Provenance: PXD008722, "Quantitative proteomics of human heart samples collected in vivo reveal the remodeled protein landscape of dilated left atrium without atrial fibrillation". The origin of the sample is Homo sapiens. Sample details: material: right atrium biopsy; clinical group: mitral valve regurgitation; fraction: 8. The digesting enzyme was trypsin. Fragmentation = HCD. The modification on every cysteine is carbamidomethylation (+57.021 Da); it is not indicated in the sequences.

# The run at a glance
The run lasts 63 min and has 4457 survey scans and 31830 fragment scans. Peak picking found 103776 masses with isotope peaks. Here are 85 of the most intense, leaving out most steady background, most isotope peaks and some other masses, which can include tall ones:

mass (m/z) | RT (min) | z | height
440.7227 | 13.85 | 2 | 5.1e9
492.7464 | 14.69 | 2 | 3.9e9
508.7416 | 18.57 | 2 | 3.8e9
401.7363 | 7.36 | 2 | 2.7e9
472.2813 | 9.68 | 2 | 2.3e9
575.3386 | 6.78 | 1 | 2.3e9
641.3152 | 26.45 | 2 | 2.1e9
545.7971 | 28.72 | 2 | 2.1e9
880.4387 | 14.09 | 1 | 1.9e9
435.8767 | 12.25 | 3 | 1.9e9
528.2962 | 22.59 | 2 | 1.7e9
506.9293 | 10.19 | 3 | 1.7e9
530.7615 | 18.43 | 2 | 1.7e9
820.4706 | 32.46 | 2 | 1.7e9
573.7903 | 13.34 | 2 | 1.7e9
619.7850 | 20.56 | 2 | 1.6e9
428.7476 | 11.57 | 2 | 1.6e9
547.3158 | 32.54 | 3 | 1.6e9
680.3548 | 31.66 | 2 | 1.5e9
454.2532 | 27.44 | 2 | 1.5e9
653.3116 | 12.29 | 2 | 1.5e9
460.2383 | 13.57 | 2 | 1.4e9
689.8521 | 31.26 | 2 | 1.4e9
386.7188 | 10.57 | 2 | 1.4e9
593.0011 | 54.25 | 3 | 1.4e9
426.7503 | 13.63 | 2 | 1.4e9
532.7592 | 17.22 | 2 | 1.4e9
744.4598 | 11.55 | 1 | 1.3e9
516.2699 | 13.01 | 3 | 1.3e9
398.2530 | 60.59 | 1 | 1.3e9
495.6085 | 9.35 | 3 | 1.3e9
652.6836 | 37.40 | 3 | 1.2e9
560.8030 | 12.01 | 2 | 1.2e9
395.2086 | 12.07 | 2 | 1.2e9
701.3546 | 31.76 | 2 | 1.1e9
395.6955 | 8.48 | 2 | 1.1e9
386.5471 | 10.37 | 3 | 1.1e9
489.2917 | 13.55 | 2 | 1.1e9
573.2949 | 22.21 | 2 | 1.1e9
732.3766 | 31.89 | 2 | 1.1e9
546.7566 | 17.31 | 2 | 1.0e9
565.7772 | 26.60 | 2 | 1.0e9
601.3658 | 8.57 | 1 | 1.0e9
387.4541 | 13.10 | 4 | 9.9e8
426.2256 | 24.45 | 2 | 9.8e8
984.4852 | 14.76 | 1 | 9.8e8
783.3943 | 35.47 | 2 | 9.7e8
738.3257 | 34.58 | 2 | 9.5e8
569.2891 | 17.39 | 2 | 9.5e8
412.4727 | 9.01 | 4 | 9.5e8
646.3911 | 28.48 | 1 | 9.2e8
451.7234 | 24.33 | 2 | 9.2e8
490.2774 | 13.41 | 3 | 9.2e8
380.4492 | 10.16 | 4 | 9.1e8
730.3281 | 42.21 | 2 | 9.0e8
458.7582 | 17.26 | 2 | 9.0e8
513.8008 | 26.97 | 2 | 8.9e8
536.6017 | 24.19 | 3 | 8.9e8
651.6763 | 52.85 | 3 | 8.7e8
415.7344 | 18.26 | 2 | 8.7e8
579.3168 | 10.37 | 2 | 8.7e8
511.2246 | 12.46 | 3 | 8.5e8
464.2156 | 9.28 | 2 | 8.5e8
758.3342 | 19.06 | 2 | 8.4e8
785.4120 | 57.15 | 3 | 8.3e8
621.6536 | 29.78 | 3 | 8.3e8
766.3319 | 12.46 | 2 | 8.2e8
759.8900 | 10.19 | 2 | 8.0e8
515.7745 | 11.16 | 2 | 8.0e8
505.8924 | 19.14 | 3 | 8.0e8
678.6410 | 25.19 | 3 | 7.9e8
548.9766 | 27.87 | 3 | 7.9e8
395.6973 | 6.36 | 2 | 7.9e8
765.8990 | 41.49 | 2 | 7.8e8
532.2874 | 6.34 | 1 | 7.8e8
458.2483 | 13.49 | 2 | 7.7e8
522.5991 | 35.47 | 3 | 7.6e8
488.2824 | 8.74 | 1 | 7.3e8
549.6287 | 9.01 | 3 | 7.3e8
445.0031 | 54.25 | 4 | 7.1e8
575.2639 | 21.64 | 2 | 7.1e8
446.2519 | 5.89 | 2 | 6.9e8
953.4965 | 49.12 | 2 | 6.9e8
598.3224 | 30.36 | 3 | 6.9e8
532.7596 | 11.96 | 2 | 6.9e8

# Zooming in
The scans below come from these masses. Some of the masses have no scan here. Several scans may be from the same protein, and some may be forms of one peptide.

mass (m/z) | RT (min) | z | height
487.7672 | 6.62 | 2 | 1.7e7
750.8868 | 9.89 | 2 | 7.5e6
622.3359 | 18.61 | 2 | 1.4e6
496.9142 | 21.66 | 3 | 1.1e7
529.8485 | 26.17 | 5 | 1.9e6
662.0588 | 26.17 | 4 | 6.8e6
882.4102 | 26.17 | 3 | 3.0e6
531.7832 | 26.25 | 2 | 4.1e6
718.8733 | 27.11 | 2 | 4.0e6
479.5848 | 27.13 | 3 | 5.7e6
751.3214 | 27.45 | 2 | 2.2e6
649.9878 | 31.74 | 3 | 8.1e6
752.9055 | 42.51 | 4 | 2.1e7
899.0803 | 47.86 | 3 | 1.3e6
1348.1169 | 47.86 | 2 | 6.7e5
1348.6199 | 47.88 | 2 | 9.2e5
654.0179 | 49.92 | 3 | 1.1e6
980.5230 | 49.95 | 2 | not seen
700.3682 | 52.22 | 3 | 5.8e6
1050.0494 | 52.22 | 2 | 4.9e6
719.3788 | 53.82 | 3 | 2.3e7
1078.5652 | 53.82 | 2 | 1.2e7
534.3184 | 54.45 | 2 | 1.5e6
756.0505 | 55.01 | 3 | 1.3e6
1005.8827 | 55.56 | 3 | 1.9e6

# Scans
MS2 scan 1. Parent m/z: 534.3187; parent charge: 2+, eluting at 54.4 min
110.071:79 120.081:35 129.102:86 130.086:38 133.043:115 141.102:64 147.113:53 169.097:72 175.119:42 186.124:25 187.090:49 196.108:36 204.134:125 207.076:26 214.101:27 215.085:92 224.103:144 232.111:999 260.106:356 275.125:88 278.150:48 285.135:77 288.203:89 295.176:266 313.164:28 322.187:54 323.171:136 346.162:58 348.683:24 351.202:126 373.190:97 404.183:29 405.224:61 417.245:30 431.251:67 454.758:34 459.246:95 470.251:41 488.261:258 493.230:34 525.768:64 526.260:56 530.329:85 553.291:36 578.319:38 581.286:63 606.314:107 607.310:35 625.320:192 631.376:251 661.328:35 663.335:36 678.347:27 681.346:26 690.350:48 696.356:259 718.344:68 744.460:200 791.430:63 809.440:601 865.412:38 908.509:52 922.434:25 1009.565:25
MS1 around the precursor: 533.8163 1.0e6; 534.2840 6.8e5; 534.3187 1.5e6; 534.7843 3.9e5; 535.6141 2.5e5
Proposed peptide: no peptide assigned

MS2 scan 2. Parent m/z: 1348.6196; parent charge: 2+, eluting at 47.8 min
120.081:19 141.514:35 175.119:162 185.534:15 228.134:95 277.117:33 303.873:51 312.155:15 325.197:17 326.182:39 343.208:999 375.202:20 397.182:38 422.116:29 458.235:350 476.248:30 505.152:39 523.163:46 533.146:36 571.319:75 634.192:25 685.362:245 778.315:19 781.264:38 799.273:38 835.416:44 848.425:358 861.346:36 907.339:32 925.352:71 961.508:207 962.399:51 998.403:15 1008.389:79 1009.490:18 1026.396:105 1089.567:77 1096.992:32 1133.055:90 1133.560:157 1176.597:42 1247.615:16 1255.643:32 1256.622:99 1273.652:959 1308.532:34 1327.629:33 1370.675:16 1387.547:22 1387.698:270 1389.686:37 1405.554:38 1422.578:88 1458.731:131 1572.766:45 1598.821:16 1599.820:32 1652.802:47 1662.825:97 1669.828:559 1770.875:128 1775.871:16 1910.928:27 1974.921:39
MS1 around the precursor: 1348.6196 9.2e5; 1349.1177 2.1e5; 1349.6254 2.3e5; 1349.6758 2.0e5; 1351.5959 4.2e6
Proposed peptide: GAVFEGCGM[Oxidation]TPNANPSQIYNIDPAR isolated at M+1
Assignment confidence: 0.99
Close rivals: n/a
Source protein: Serine--tRNA ligase, mitochondrial (SARS2, Q9NP81)
Fragment annotation: 120.081 -> immonium F; 175.119 -> y(1); 228.134 -> b(3); 277.117 -> int(FE); 325.197 -> y(3)-H2O; 326.182 -> y(3)-NH3; 343.208 -> y(3); 375.202 -> b(4); 397.182 -> int(PNAN); 422.116 -> int(GCGM[Oxidation]); 458.235 -> y(4); 571.319 -> y(5); 685.362 -> y(6); 778.315 -> b(8); 835.416 -> y(15) 2+; 848.425 -> y(7); 907.339 -> b(9)-H2O; 925.352 -> b(9); 961.508 -> y(8); 962.399 -> b(10)-CH4SO; 998.403 -> a(10); 1008.389 -> b(10)-H2O; 1026.396 -> b(10); 1089.567 -> y(9); 1176.597 -> y(10); 1255.643 -> y(11)-H2O; 1256.622 -> y(11)-NH3; 1273.652 -> y(11); 1308.532 -> b(13); 1370.675 -> y(12)-NH3; 1387.698 -> y(12); 1405.554 -> b(14)-NH3; 1422.578 -> b(14); 1458.731 -> y(13); 1572.766 -> y(14); 1652.802 -> y(15)-NH3; 1669.828 -> y(15); 1770.875 -> y(16); 1910.928 -> y(18)-CH4SO; 1974.921 -> y(18)

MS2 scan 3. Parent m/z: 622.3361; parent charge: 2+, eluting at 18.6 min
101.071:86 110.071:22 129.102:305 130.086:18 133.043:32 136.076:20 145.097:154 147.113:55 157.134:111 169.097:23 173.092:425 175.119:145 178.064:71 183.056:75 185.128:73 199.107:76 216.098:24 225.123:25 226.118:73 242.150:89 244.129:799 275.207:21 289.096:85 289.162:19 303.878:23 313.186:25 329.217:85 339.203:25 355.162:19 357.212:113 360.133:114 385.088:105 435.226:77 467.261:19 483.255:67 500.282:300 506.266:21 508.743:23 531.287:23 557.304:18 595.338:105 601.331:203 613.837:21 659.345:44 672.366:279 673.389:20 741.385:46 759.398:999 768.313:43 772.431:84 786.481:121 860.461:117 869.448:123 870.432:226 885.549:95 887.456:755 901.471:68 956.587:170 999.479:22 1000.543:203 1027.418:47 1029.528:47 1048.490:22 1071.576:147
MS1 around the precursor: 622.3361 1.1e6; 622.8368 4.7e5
Proposed peptide: TAALQSATPVER
Assignment confidence: 0.99
Close rivals: n/a
Source protein: Dystrophin (DMD, P11532)
Fragment annotation: 101.071 -> immonium Q; 145.097 -> a(2); 157.134 -> int(AL-CO); 173.092 -> b(2); 175.119 -> y(1); 185.128 -> int(AL); 199.107 -> int(TP); 216.098 -> int(QS); 226.118 -> b(3)-H2O; 242.150 -> int(LQ); 244.129 -> b(3); 313.186 -> int(ALQ); 329.217 -> a(4); 339.203 -> b(4)-H2O; 357.212 -> b(4); 435.226 -> y(8)-H2O 2+; 467.261 -> b(5)-H2O; 483.255 -> y(4)-NH3; 500.282 -> y(4); 601.331 -> y(5); 672.366 -> y(6); 741.385 -> y(7)-H2O; 759.398 -> y(7); 869.448 -> y(8)-H2O; 870.432 -> y(8)-NH3; 887.456 -> y(8); 1000.543 -> y(9); 1071.576 -> y(10)

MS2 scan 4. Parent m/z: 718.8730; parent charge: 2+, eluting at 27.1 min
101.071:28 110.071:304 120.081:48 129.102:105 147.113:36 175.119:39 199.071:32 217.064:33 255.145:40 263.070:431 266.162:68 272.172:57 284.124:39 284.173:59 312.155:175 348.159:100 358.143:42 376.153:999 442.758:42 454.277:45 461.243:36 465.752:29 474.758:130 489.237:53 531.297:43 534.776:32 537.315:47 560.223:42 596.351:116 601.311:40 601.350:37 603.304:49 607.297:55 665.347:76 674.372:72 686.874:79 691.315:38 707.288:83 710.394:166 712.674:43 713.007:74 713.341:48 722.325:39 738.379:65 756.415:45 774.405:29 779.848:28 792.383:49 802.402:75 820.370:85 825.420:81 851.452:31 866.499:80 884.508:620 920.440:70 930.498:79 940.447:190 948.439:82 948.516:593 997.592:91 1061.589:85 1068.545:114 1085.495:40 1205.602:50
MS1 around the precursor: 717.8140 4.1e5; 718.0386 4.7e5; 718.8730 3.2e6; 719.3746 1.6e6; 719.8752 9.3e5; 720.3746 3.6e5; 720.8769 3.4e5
Proposed peptide: M[Oxidation]DLLPLHM[Oxidation]GLHK
Assignment confidence: 0.99
Close rivals: n/a
Source protein: Protein-glutamine gamma-glutamyltransferase 2 (TGM2, P21980)
Fragment annotation: 110.071 -> immonium H; 129.102 -> y(1)-H2O; 147.113 -> y(1); 199.071 -> b(2)-CH4SO; 263.070 -> b(2); 266.162 -> y(2)-H2O; 284.173 -> y(2); 312.155 -> b(3)-CH4SO; 348.159 -> a(3); 358.143 -> b(3)-H2O; 376.153 -> b(3); 442.758 -> y(8)-CH4SO 2+; 454.277 -> y(4); 461.243 -> a(4); 474.758 -> y(8) 2+; 489.237 -> b(4); 531.297 -> y(9) 2+; 537.315 -> y(5)-CH4SO; 601.311 -> y(5); 665.347 -> int(PLHM[Oxidation]GL); 674.372 -> y(6)-CH4SO; 686.874 -> parent-CH4SO 2+; 738.379 -> y(6); 851.452 -> y(7); 884.508 -> y(8)-CH4SO; 948.516 -> y(8); 997.592 -> y(9)-CH4SO; 1061.589 -> y(9)

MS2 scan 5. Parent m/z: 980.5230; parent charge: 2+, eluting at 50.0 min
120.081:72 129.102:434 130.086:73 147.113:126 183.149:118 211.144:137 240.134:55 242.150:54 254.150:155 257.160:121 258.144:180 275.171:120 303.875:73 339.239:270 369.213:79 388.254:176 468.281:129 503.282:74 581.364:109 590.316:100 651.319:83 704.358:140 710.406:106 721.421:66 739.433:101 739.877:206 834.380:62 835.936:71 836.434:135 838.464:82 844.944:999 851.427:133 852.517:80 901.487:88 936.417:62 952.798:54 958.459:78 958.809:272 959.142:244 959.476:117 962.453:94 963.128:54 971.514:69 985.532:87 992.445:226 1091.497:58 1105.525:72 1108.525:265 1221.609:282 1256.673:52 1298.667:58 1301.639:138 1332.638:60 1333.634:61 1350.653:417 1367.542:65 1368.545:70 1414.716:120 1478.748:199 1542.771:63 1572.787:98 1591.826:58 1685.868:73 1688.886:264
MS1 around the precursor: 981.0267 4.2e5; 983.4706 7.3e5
Proposed peptide: ASIPLKELEQFNSDIQK
Assignment confidence: 0.99
Close rivals: n/a
Source protein: Dystrophin (DMD, P11532)
Fragment annotation: 120.081 -> immonium F; 129.102 -> y(1)-H2O; 130.086 -> y(1)-NH3; 147.113 -> y(1); 183.149 -> int(IP-CO); 211.144 -> int(IP); 242.150 -> int(IQ); 254.150 -> b(3)-H2O; 257.160 -> y(2)-H2O; 258.144 -> y(2)-NH3; 275.171 -> y(2); 339.239 -> int(PLK); 369.213 -> b(4); 388.254 -> y(3); 468.281 -> int(PLKE); 503.282 -> y(4); 581.364 -> int(PLKEL); 590.316 -> y(5); 704.358 -> y(6); 710.406 -> int(PLKELE); 721.421 -> b(7)-H2O; 739.433 -> b(7); 739.877 -> y(12) 2+; 835.936 -> y(14)-H2O 2+; 836.434 -> y(14)-NH3 2+; 844.944 -> y(14) 2+; 851.427 -> y(7); 852.517 -> b(8); 901.487 -> y(15) 2+; 962.453 -> y(8)-NH3; 971.514 -> parent-H2O 2+; 1091.497 -> y(9)-NH3; 1108.525 -> y(9); 1221.609 -> y(10); 1332.638 -> y(11)-H2O; 1333.634 -> y(11)-NH3; 1350.653 -> y(11); 1478.748 -> y(12); 1572.787 -> b(14); 1591.826 -> y(13); 1685.868 -> b(15); 1688.886 -> y(14)

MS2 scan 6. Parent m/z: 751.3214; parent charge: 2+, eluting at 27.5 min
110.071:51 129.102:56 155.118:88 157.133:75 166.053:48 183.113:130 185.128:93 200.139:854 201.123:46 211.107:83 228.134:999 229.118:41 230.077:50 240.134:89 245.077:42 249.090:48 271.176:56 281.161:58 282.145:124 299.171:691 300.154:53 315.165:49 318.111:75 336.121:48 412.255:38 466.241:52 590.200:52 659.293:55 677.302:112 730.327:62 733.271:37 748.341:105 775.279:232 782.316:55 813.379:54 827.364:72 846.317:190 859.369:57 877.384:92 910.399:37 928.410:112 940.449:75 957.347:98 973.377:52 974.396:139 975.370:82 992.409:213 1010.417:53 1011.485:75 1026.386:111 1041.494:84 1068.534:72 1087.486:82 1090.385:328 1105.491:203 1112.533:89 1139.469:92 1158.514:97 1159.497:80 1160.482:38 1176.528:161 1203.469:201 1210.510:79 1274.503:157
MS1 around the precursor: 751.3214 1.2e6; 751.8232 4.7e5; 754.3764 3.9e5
Proposed peptide: NLALDEAGQRS[Phospho]TM[Oxidation]
Assignment confidence: 0.50
Close rivals: NLALDEAGQRST[Phospho]M[Oxidation] (0.45)
Source protein: Plasma membrane ascorbate-dependent reductase CYBRD1 (CYBRD1, Q53TN4)
Fragment annotation (first sequence): 157.133 -> int(LA-CO); 166.053 -> y(1); 185.128 -> int(LA); 200.139 -> a(2); 201.123 -> int(LD-CO); 211.107 -> b(2)-NH3; 228.134 -> b(2); 229.118 -> int(LD); 245.077 -> int(DE); 249.090 -> y(2)-H2O; 271.176 -> a(3); 281.161 -> b(3)-H2O; 282.145 -> b(3)-NH3; 299.171 -> b(3); 300.154 -> int(ALD); 336.121 -> y(3)-H3PO4; 412.255 -> b(4); 590.200 -> y(4); 677.302 -> y(6)-H3PO4; 748.341 -> y(7)-H3PO4; 775.279 -> y(6); 782.316 -> y(7)-CH4SO; 846.317 -> y(7); 877.384 -> y(8)-H3PO4; 957.347 -> y(8)-H2O; 992.409 -> y(9)-H3PO4; 1026.386 -> y(9)-CH4SO; 1068.534 -> b(10); 1090.385 -> y(9); 1105.491 -> y(10)-H3PO4; 1139.469 -> y(10)-CH4SO; 1176.528 -> y(11)-H3PO4; 1203.469 -> y(10); 1210.510 -> y(11)-CH4SO; 1274.503 -> y(11)

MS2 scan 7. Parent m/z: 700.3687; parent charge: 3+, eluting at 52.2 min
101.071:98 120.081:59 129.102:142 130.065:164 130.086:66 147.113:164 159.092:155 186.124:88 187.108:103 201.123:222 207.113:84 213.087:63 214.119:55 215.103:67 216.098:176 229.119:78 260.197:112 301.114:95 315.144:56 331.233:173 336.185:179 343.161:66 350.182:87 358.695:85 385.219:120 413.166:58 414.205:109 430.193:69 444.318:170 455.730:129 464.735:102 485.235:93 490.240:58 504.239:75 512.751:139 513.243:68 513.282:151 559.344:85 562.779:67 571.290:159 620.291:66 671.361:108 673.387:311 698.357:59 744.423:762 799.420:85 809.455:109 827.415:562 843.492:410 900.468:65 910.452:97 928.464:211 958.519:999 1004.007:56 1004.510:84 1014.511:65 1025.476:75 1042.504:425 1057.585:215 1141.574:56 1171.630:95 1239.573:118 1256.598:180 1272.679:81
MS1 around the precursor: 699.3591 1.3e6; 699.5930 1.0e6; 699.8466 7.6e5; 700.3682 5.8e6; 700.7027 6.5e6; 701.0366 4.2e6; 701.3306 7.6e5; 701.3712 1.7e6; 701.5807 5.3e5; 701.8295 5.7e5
Proposed peptide: DLRQWQTNVDVANDLALK
Assignment confidence: 0.99
Close rivals: n/a
Source protein: Dystrophin (DMD, P11532)
Fragment annotation: 101.071 -> immonium Q; 129.102 -> y(1)-H2O; 130.086 -> y(1)-NH3; 147.113 -> y(1); 159.092 -> immonium W; 186.124 -> int(NV-CO); 187.108 -> int(VD-CO); 201.123 -> a(2); 214.119 -> int(NV); 215.103 -> int(VD); 216.098 -> int(TN); 229.119 -> b(2); 260.197 -> y(2); 301.114 -> int(AND); 315.144 -> int(QW); 331.233 -> y(3); 343.161 -> int(NDL); 350.182 -> b(5) 2+; 385.219 -> b(3); 430.193 -> int(TNVD); 444.318 -> y(4); 455.730 -> b(7)-H2O 2+; 464.735 -> b(7) 2+; 512.751 -> b(8)-H2O 2+; 513.243 -> b(8)-NH3 2+; 513.282 -> b(4); 559.344 -> y(5); 562.779 -> b(9)-NH3 2+; 571.290 -> b(9) 2+; 620.291 -> b(10)-NH3 2+; 673.387 -> y(6); 744.423 -> y(7); 799.420 -> a(6); 827.415 -> b(6); 843.492 -> y(8); 900.468 -> a(7); 910.452 -> b(7)-H2O; 928.464 -> b(7); 958.519 -> y(9); 1014.511 -> a(8); 1025.476 -> b(8)-NH3; 1042.504 -> b(8); 1057.585 -> y(10); 1141.574 -> b(9); 1171.630 -> y(11); 1239.573 -> b(10)-NH3; 1256.598 -> b(10); 1272.679 -> y(12)

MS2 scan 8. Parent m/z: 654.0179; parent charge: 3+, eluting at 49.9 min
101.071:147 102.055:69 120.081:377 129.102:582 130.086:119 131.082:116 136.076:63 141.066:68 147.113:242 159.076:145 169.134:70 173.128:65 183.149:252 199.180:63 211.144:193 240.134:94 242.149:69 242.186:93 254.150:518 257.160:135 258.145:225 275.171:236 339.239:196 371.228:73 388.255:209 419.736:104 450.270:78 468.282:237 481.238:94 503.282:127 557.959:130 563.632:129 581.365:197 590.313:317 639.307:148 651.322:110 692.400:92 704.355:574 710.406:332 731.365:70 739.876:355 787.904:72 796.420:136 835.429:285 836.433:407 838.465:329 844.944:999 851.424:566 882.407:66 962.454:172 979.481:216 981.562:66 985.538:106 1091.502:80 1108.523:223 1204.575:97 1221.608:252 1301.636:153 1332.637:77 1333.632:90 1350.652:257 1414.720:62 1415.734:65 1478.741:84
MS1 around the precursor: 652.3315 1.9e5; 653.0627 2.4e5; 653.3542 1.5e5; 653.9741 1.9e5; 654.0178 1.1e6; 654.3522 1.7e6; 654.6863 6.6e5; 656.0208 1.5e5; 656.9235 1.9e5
The same neutral mass as scan 5, at another charge and at about the same time. Shared peaks include that scan's y(6), y(7), y(9), y(10), y(11), y(12), y(12) 2+ and y(14) 2+.
Proposed peptide: ASIPLKELEQFNSDIQK
Assignment confidence: 0.99
Close rivals: n/a
Source protein: Dystrophin (DMD, P11532)
Fragment annotation: 101.071 -> immonium Q; 102.055 -> immonium E; 120.081 -> immonium F; 129.102 -> y(1)-H2O; 130.086 -> y(1)-NH3; 131.082 -> a(2); 141.066 -> b(2)-H2O; 147.113 -> y(1); 159.076 -> b(2); 183.149 -> int(IP-CO); 211.144 -> int(IP); 242.149 -> int(IQ); 242.186 -> int(LK); 254.150 -> b(3)-H2O; 257.160 -> y(2)-H2O; 258.145 -> y(2)-NH3; 275.171 -> y(2); 339.239 -> int(PLK); 371.228 -> y(3)-NH3; 388.255 -> y(3); 468.282 -> int(PLKE); 481.238 -> y(8)-H2O 2+; 503.282 -> y(4); 563.632 -> y(14) 3+; 581.365 -> int(PLKEL); 590.313 -> y(5); 704.355 -> y(6); 710.406 -> int(PLKELE); 731.365 -> y(12)-NH3 2+; 739.876 -> y(12) 2+; 787.904 -> y(13)-NH3 2+; 796.420 -> y(13) 2+; 836.433 -> y(14)-NH3 2+; 844.944 -> y(14) 2+; 851.424 -> y(7); 962.454 -> y(8)-NH3; 979.481 -> y(8); 981.562 -> b(9); 1091.502 -> y(9)-NH3; 1108.523 -> y(9); 1204.575 -> y(10)-NH3; 1221.608 -> y(10); 1332.637 -> y(11)-H2O; 1333.632 -> y(11)-NH3; 1350.652 -> y(11); 1478.741 -> y(12)

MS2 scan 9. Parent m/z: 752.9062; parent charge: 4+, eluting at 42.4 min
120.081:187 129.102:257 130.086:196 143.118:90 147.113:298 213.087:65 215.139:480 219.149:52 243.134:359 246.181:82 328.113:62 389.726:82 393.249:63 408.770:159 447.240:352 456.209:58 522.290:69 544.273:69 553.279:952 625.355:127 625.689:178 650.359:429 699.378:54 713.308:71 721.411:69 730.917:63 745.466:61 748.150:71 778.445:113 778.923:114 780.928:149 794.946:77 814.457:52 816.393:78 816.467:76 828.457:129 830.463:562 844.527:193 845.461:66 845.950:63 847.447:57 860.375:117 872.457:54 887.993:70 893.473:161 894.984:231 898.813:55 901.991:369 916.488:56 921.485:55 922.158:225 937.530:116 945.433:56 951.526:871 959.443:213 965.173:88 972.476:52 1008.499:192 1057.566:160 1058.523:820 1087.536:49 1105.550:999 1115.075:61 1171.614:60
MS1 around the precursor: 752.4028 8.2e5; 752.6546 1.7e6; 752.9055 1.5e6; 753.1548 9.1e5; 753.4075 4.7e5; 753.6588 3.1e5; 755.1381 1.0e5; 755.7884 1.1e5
Proposed peptide: no confident match

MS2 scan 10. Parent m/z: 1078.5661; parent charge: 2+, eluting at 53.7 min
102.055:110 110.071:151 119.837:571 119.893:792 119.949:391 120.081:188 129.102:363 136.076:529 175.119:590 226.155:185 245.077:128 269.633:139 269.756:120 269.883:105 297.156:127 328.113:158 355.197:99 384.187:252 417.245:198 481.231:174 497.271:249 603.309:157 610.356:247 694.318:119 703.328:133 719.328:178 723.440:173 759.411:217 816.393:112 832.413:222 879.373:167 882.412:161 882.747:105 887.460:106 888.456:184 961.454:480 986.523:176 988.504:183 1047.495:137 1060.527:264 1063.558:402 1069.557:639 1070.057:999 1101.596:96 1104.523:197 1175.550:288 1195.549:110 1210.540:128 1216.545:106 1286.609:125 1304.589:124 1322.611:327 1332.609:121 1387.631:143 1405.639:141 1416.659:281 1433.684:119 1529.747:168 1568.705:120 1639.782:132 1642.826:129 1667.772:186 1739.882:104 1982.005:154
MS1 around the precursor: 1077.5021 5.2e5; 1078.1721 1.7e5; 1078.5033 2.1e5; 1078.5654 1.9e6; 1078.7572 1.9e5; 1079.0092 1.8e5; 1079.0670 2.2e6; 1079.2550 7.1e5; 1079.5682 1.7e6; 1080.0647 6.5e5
Proposed peptide: SPAQILISLESEERGELER
Assignment confidence: 0.99
Close rivals: n/a
Source protein: Dystrophin (DMD, P11532)
Fragment annotation: 102.055 -> immonium E; 175.119 -> y(1); 297.156 -> int(PAQ); 384.187 -> b(4); 417.245 -> y(3); 497.271 -> b(5); 603.309 -> y(5); 610.356 -> b(6); 723.440 -> b(7); 759.411 -> y(6); 888.456 -> y(7); 986.523 -> y(17) 2+; 1069.557 -> parent-H2O 2+; 1070.057 -> parent-NH3 2+; 1104.523 -> y(9); 1216.545 -> y(10)-NH3; 1416.659 -> y(12)-NH3; 1433.684 -> y(12); 1529.747 -> y(13)-NH3; 1642.826 -> y(14)-NH3; 1739.882 -> b(16); 1982.005 -> b(18)

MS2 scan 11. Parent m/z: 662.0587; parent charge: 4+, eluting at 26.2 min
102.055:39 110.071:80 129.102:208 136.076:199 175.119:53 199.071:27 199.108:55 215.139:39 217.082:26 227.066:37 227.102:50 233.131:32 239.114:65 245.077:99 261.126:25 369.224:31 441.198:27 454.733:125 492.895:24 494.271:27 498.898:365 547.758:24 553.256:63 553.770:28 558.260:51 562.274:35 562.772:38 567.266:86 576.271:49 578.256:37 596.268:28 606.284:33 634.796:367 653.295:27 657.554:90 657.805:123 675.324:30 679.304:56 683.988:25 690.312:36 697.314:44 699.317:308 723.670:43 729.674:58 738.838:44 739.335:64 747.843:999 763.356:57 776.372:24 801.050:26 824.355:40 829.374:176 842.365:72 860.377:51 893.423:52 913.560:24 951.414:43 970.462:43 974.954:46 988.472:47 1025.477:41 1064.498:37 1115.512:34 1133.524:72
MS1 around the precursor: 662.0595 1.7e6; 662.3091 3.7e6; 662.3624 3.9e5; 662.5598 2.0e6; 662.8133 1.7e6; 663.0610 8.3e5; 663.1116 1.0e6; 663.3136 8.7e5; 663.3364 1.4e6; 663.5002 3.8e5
Proposed peptide: EDITHTYKYPEGSSEEREAFTR
Assignment confidence: 0.99
Close rivals: n/a
Source protein: Protein-glutamine gamma-glutamyltransferase 2 (TGM2, P21980)
Fragment annotation: 102.055 -> a(1); 110.071 -> immonium H; 136.076 -> immonium Y; 175.119 -> y(1); 199.108 -> int(PE-CO); 215.139 -> int(IT); 217.082 -> a(2); 227.066 -> b(2)-H2O; 227.102 -> int(PE); 239.114 -> int(TH); 245.077 -> b(2); 441.198 -> b(4)-H2O; 454.733 -> y(7) 2+; 494.271 -> y(4); 498.898 -> y(13) 3+; 553.256 -> y(14) 3+; 553.770 -> y(9)-H2O 2+; 562.772 -> y(9) 2+; 567.266 -> b(9)-H2O 2+; 576.271 -> b(9) 2+; 578.256 -> b(5)-H2O; 596.268 -> b(5); 606.284 -> y(10) 2+; 634.796 -> y(11) 2+; 657.554 -> parent-H2O 4+; 657.805 -> parent-NH3 4+; 679.304 -> b(6)-H2O; 683.988 -> y(17) 3+; 690.312 -> y(12)-H2O 2+; 697.314 -> b(6); 699.317 -> y(12) 2+; 729.674 -> y(18) 3+; 738.838 -> y(13)-H2O 2+; 739.335 -> y(13)-NH3 2+; 747.843 -> y(13) 2+; 763.356 -> y(19) 3+; 801.050 -> y(20) 3+; 829.374 -> y(14) 2+; 842.365 -> b(7)-H2O; 860.377 -> b(7); 893.423 -> y(15) 2+; 970.462 -> b(8)-H2O; 974.954 -> y(16) 2+; 988.472 -> b(8); 1025.477 -> y(17) 2+; 1133.524 -> b(9)-H2O

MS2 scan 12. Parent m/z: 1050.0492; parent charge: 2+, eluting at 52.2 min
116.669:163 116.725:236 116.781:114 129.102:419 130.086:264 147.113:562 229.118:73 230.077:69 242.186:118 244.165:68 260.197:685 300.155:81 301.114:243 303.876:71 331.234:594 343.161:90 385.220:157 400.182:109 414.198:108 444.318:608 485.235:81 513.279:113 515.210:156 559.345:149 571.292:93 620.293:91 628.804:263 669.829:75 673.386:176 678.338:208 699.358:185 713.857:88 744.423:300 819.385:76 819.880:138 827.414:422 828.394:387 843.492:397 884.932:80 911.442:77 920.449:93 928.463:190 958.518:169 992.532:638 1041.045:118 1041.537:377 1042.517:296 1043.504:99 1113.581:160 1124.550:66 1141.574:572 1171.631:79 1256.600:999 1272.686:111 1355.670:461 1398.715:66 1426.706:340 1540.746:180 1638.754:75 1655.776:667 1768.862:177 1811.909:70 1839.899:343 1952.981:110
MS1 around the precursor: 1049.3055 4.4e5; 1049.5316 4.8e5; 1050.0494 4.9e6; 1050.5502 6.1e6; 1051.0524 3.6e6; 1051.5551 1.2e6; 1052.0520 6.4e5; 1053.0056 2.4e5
The same neutral mass as scan 7, in a different charge state and at about the same time. The peaks in common include that scan's y(4), y(5), y(6), y(7), y(8), y(9), y(11) and y(12).
Proposed peptide: DLRQWQTNVDVANDLALK
Assignment confidence: 0.99
Close rivals: n/a
Source protein: Dystrophin (DMD, P11532)
Fragment annotation: 129.102 -> y(1)-H2O; 130.086 -> y(1)-NH3; 147.113 -> y(1); 229.118 -> b(2); 230.077 -> int(ND); 242.186 -> y(2)-H2O; 260.197 -> y(2); 300.155 -> int(DLA); 301.114 -> int(AND); 331.234 -> y(3); 343.161 -> int(NDL); 385.220 -> b(3); 400.182 -> int(DVAN); 414.198 -> int(ANDL); 444.318 -> y(4); 513.279 -> b(4); 559.345 -> y(5); 571.292 -> b(9) 2+; 620.293 -> b(10)-NH3 2+; 628.804 -> b(10) 2+; 669.829 -> b(11)-NH3 2+; 673.386 -> y(6); 678.338 -> b(11) 2+; 699.358 -> b(5); 713.857 -> b(12) 2+; 744.423 -> y(7); 819.385 -> b(14)-H2O 2+; 819.880 -> b(14)-NH3 2+; 827.414 -> b(6); 828.394 -> b(14) 2+; 843.492 -> y(8); 884.932 -> b(15) 2+; 911.442 -> b(7)-NH3; 920.449 -> b(16) 2+; 928.463 -> b(7); 958.518 -> y(9); 992.532 -> y(17) 2+; 1041.045 -> parent-H2O 2+; 1041.537 -> parent-NH3 2+; 1113.581 -> a(9); 1124.550 -> b(9)-NH3; 1141.574 -> b(9); 1171.631 -> y(11); 1256.600 -> b(10); 1272.686 -> y(12); 1355.670 -> b(11); 1398.715 -> a(12); 1426.706 -> b(12); 1540.746 -> b(13); 1638.754 -> b(14)-NH3; 1655.776 -> b(14); 1768.862 -> b(15); 1811.909 -> a(16); 1839.899 -> b(16); 1952.981 -> b(17)

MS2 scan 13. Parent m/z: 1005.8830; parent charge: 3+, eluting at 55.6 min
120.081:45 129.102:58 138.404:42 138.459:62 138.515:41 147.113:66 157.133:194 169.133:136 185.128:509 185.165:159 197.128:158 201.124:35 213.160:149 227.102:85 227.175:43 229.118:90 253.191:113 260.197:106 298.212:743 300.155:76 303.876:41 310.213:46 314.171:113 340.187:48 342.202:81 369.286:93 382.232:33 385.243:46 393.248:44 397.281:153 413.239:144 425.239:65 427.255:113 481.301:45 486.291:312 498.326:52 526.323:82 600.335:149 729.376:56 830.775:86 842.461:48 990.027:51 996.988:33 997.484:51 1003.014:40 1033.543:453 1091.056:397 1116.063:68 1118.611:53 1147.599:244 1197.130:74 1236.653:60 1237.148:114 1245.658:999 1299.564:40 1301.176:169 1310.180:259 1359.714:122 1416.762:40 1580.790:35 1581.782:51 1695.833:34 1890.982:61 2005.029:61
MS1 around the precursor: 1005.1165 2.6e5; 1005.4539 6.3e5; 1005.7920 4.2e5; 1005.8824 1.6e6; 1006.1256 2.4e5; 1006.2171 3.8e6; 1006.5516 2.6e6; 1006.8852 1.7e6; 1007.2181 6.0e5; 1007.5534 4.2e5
Proposed peptide: ALLVEPVIN[Deamidated]SYLLAERDLYLENPEIK
Assignment confidence: 0.99
Close rivals: n/a
Source protein: Protein-glutamine gamma-glutamyltransferase 2 (TGM2, P21980)
Fragment annotation: 129.102 -> y(1)-H2O; 147.113 -> y(1); 157.133 -> a(2); 169.133 -> int(PV-CO); 185.128 -> b(2); 185.165 -> int(LV-CO); 197.128 -> int(PV); 201.124 -> int(VE-CO); 213.160 -> int(LV); 227.102 -> int(EP); 227.175 -> int(LL); 229.118 -> int(VE); 260.197 -> y(2); 298.212 -> b(3); 310.213 -> int(PVI); 314.171 -> int(LAE); 340.187 -> int(PEI); 342.202 -> int(LVE); 369.286 -> a(4); 397.281 -> b(4); 425.239 -> int(VEPV); 427.255 -> int(LLAE); 486.291 -> y(4); 498.326 -> a(5); 526.323 -> b(5); 600.335 -> y(5); 729.376 -> y(6); 842.461 -> y(7); 990.027 -> y(16) 2+; 1033.543 -> y(17) 2+; 1091.056 -> y(18) 2+; 1118.611 -> y(9); 1147.599 -> y(19) 2+; 1197.130 -> y(20) 2+; 1236.653 -> y(21)-H2O 2+; 1237.148 -> y(21)-NH3 2+; 1245.658 -> y(21) 2+; 1301.176 -> y(22)-H2O 2+; 1310.180 -> y(22) 2+; 1359.714 -> y(23) 2+

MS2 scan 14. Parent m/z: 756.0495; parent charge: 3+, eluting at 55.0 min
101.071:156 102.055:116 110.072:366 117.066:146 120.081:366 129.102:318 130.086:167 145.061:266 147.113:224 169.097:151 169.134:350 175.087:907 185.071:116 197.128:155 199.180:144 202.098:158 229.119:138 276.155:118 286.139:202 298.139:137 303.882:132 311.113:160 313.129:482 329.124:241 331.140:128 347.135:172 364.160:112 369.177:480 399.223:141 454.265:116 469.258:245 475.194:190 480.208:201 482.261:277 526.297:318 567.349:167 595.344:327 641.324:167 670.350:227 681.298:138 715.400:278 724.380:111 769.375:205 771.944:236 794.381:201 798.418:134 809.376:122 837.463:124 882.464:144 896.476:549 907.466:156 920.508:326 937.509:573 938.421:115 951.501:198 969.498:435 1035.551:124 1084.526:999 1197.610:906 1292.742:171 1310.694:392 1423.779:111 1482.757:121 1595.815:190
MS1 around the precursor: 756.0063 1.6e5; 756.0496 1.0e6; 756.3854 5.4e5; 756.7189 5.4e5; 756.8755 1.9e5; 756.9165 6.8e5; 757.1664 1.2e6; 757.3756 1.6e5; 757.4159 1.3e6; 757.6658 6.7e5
Proposed peptide: GSW[Oxidation]QPVGDLLIDSLQDHLEK
Assignment confidence: 0.70
Close rivals: something else (0.30)
Source protein: Dystrophin (DMD, P11532), if the peptide is right
Fragment annotation: 101.071 -> immonium Q; 102.055 -> immonium E; 110.072 -> immonium H; 117.066 -> a(2); 129.102 -> y(1)-H2O; 130.086 -> y(1)-NH3; 145.061 -> b(2); 147.113 -> y(1); 169.134 -> int(PV-CO); 197.128 -> int(PV); 229.119 -> int(DL); 276.155 -> y(2); 286.139 -> int(GDL); 329.124 -> b(3)-H2O; 331.140 -> int(W[Oxidation]Q); 347.135 -> b(3); 369.177 -> int(PVGD); 399.223 -> int(GDLL); 475.194 -> b(4); 482.261 -> int(PVGDL); 526.297 -> y(4); 595.344 -> int(PVGDLL); 641.324 -> y(5); 798.418 -> y(14) 2+; 882.464 -> y(7); 896.476 -> y(16) 2+; 969.498 -> y(8); 1084.526 -> y(9); 1197.610 -> y(10); 1310.694 -> y(11); 1423.779 -> y(12); 1595.815 -> y(14)

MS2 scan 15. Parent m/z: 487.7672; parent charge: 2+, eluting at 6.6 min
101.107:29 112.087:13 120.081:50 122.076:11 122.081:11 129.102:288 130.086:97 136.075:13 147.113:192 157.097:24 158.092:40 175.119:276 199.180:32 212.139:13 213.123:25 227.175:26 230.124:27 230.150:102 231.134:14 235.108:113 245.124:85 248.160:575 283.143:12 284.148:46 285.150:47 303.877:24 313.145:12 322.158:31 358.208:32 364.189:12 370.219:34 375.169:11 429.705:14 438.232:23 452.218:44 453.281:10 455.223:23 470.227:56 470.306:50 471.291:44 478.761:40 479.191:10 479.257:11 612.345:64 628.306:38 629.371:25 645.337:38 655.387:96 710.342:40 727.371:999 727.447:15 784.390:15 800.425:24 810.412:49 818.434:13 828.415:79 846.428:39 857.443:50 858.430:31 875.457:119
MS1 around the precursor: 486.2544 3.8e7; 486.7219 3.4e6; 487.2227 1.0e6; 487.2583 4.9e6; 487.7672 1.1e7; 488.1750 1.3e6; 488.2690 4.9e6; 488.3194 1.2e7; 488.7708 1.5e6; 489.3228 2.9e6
Proposed peptide: VGGRLEDTK
Assignment confidence: 0.99
Close rivals: n/a
Source protein: T-complex protein 1 subunit epsilon (CCT5, P48643)
Fragment annotation: 101.107 -> immonium K; 112.087 -> immonium R-NH3; 129.102 -> a(2); 130.086 -> y(1)-NH3; 147.113 -> y(1); 157.097 -> b(2); 230.150 -> y(2)-H2O; 231.134 -> y(2)-NH3; 248.160 -> y(2); 364.189 -> b(7) 2+; 370.219 -> b(4); 438.232 -> y(8) 2+; 478.761 -> parent-H2O 2+; 479.257 -> parent-NH3 2+; 612.345 -> b(6); 710.342 -> b(7)-NH3; 727.371 -> b(7); 800.425 -> y(7)-H2O; 810.412 -> b(8)-H2O; 818.434 -> y(7); 828.415 -> b(8); 857.443 -> y(8)-H2O; 858.430 -> y(8)-NH3; 875.457 -> y(8)

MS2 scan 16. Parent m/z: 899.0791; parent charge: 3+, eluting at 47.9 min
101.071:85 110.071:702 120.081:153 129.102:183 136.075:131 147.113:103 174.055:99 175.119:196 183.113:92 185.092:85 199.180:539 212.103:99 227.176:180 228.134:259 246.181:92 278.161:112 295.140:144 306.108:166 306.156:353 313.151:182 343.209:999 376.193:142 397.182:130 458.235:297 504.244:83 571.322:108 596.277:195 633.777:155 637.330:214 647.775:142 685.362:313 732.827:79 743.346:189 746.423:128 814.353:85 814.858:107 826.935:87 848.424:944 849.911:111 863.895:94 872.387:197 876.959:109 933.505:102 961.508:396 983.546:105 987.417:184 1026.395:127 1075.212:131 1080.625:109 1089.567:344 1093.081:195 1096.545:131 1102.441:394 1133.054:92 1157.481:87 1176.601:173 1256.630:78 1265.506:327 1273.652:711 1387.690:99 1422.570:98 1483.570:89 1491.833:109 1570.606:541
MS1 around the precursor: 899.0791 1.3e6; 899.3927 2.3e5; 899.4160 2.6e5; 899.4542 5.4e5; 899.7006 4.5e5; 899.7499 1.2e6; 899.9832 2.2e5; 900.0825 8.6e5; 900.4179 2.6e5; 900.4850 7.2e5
Proposed peptide: GAVFEGCGM[Oxidation]TPNANPSQIYNIDPAR
Assignment confidence: 0.99
Close rivals: n/a
Source protein: Serine--tRNA ligase, mitochondrial (SARS2, Q9NP81)
Fragment annotation: 101.071 -> a(2); 120.081 -> immonium F; 136.075 -> immonium Y; 175.119 -> y(1); 185.092 -> int(PS); 212.103 -> int(PN); 228.134 -> b(3); 295.140 -> int(TPN-H2O); 313.151 -> int(TPN); 343.209 -> y(3); 397.182 -> int(PNAN); 458.235 -> y(4); 504.244 -> b(5); 571.322 -> y(5); 637.330 -> y(11) 2+; 685.362 -> y(6); 848.424 -> y(7); 961.508 -> y(8); 1026.395 -> b(10); 1089.567 -> y(9); 1176.601 -> y(10); 1256.630 -> y(11)-NH3; 1273.652 -> y(11); 1387.690 -> y(12); 1422.570 -> b(14)

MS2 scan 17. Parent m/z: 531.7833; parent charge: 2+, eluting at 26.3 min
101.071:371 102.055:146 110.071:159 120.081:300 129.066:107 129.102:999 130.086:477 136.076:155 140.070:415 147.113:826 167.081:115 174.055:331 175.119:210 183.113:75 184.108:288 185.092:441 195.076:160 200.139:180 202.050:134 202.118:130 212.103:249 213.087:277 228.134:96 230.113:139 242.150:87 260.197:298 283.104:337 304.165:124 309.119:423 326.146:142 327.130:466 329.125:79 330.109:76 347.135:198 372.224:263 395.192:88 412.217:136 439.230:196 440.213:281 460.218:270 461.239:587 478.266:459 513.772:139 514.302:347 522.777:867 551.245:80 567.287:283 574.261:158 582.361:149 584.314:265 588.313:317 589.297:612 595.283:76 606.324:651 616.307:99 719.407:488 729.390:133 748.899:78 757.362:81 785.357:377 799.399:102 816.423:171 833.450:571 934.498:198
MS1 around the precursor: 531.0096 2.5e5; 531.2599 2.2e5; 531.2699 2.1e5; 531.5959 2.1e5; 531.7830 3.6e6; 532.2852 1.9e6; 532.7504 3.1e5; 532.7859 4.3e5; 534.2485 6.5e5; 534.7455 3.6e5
Proposed peptide: QTNLQW[Dioxidation]IK
Assignment confidence: 0.90
Close rivals: n/a
Source protein: Dystrophin (DMD, P11532)
Fragment annotation: 101.071 -> a(1); 129.102 -> y(1)-H2O; 130.086 -> y(1)-NH3; 147.113 -> y(1); 200.139 -> int(NL-CO); 202.118 -> a(2); 212.103 -> b(2)-H2O; 213.087 -> b(2)-NH3; 228.134 -> int(NL); 230.113 -> b(2); 242.150 -> int(LQ); 260.197 -> y(2); 326.146 -> b(3)-H2O; 327.130 -> b(3)-NH3; 347.135 -> int(QW[Dioxidation]); 439.230 -> b(4)-H2O; 440.213 -> b(4)-NH3; 460.218 -> int(LQW[Dioxidation]); 461.239 -> y(3)-NH3; 478.266 -> y(3); 522.777 -> parent-H2O 2+; 567.287 -> b(5)-H2O; 574.261 -> int(NLQW[Dioxidation]); 588.313 -> y(4)-H2O; 589.297 -> y(4)-NH3; 606.324 -> y(4); 719.407 -> y(5); 785.357 -> b(6)-H2O; 816.423 -> y(6)-NH3; 833.450 -> y(6); 934.498 -> y(7)

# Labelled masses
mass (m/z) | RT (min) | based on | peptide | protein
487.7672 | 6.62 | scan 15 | VGGRLEDTK | CCT5
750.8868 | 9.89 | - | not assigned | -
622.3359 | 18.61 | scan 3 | TAALQSATPVER | DMD
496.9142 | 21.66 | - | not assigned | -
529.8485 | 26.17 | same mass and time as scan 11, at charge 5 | EDITHTYKYPEGSSEEREAFTR | TGM2
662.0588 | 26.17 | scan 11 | EDITHTYKYPEGSSEEREAFTR | TGM2
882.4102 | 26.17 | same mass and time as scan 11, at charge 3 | EDITHTYKYPEGSSEEREAFTR | TGM2
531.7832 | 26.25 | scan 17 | QTNLQW[Dioxidation]IK | DMD
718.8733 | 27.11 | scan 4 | M[Oxidation]DLLPLHM[Oxidation]GLHK | TGM2
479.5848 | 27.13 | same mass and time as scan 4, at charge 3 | M[Oxidation]DLLPLHM[Oxidation]GLHK | TGM2
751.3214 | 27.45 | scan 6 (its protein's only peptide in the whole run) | NLALDEAGQRS[Phospho]TM[Oxidation] (site uncertain) | CYBRD1 (rests on one peptide)
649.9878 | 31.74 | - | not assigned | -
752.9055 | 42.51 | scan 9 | not assigned | -
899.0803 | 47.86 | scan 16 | GAVFEGCGM[Oxidation]TPNANPSQIYNIDPAR | SARS2
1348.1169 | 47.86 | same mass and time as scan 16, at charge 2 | GAVFEGCGM[Oxidation]TPNANPSQIYNIDPAR | SARS2
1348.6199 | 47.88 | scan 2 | GAVFEGCGM[Oxidation]TPNANPSQIYNIDPAR isolated at M+1 | SARS2
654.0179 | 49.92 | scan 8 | ASIPLKELEQFNSDIQK | DMD
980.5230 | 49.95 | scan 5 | ASIPLKELEQFNSDIQK | DMD
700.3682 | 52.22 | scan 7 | DLRQWQTNVDVANDLALK | DMD
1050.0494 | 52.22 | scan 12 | DLRQWQTNVDVANDLALK | DMD
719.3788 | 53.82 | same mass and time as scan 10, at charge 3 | SPAQILISLESEERGELER | DMD
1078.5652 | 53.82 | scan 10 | SPAQILISLESEERGELER | DMD
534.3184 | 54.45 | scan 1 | not assigned | -
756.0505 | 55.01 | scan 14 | GSW[Oxidation]QPVGDLLIDSLQDHLEK (uncertain) | DMD, if the peptide is right
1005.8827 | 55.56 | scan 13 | ALLVEPVIN[Deamidated]SYLLAERDLYLENPEIK | TGM2

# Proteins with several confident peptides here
- Scans 3, 5, 7, 8, 10, 12 and 17: 5 peptides of Dystrophin (DMD, P11532). These scans cover residues 1776-1792, 2060-2071, 2297-2304, 2629-2646 and 3490-3508 of its 3685 residues. Scan 14 may belong here too.
- Scans 4, 11 and 13: 3 peptides of Protein-glutamine gamma-glutamyltransferase 2 (TGM2, P21980). These scans cover residues 437-458, 565-590 and 652-663 of its 687 residues.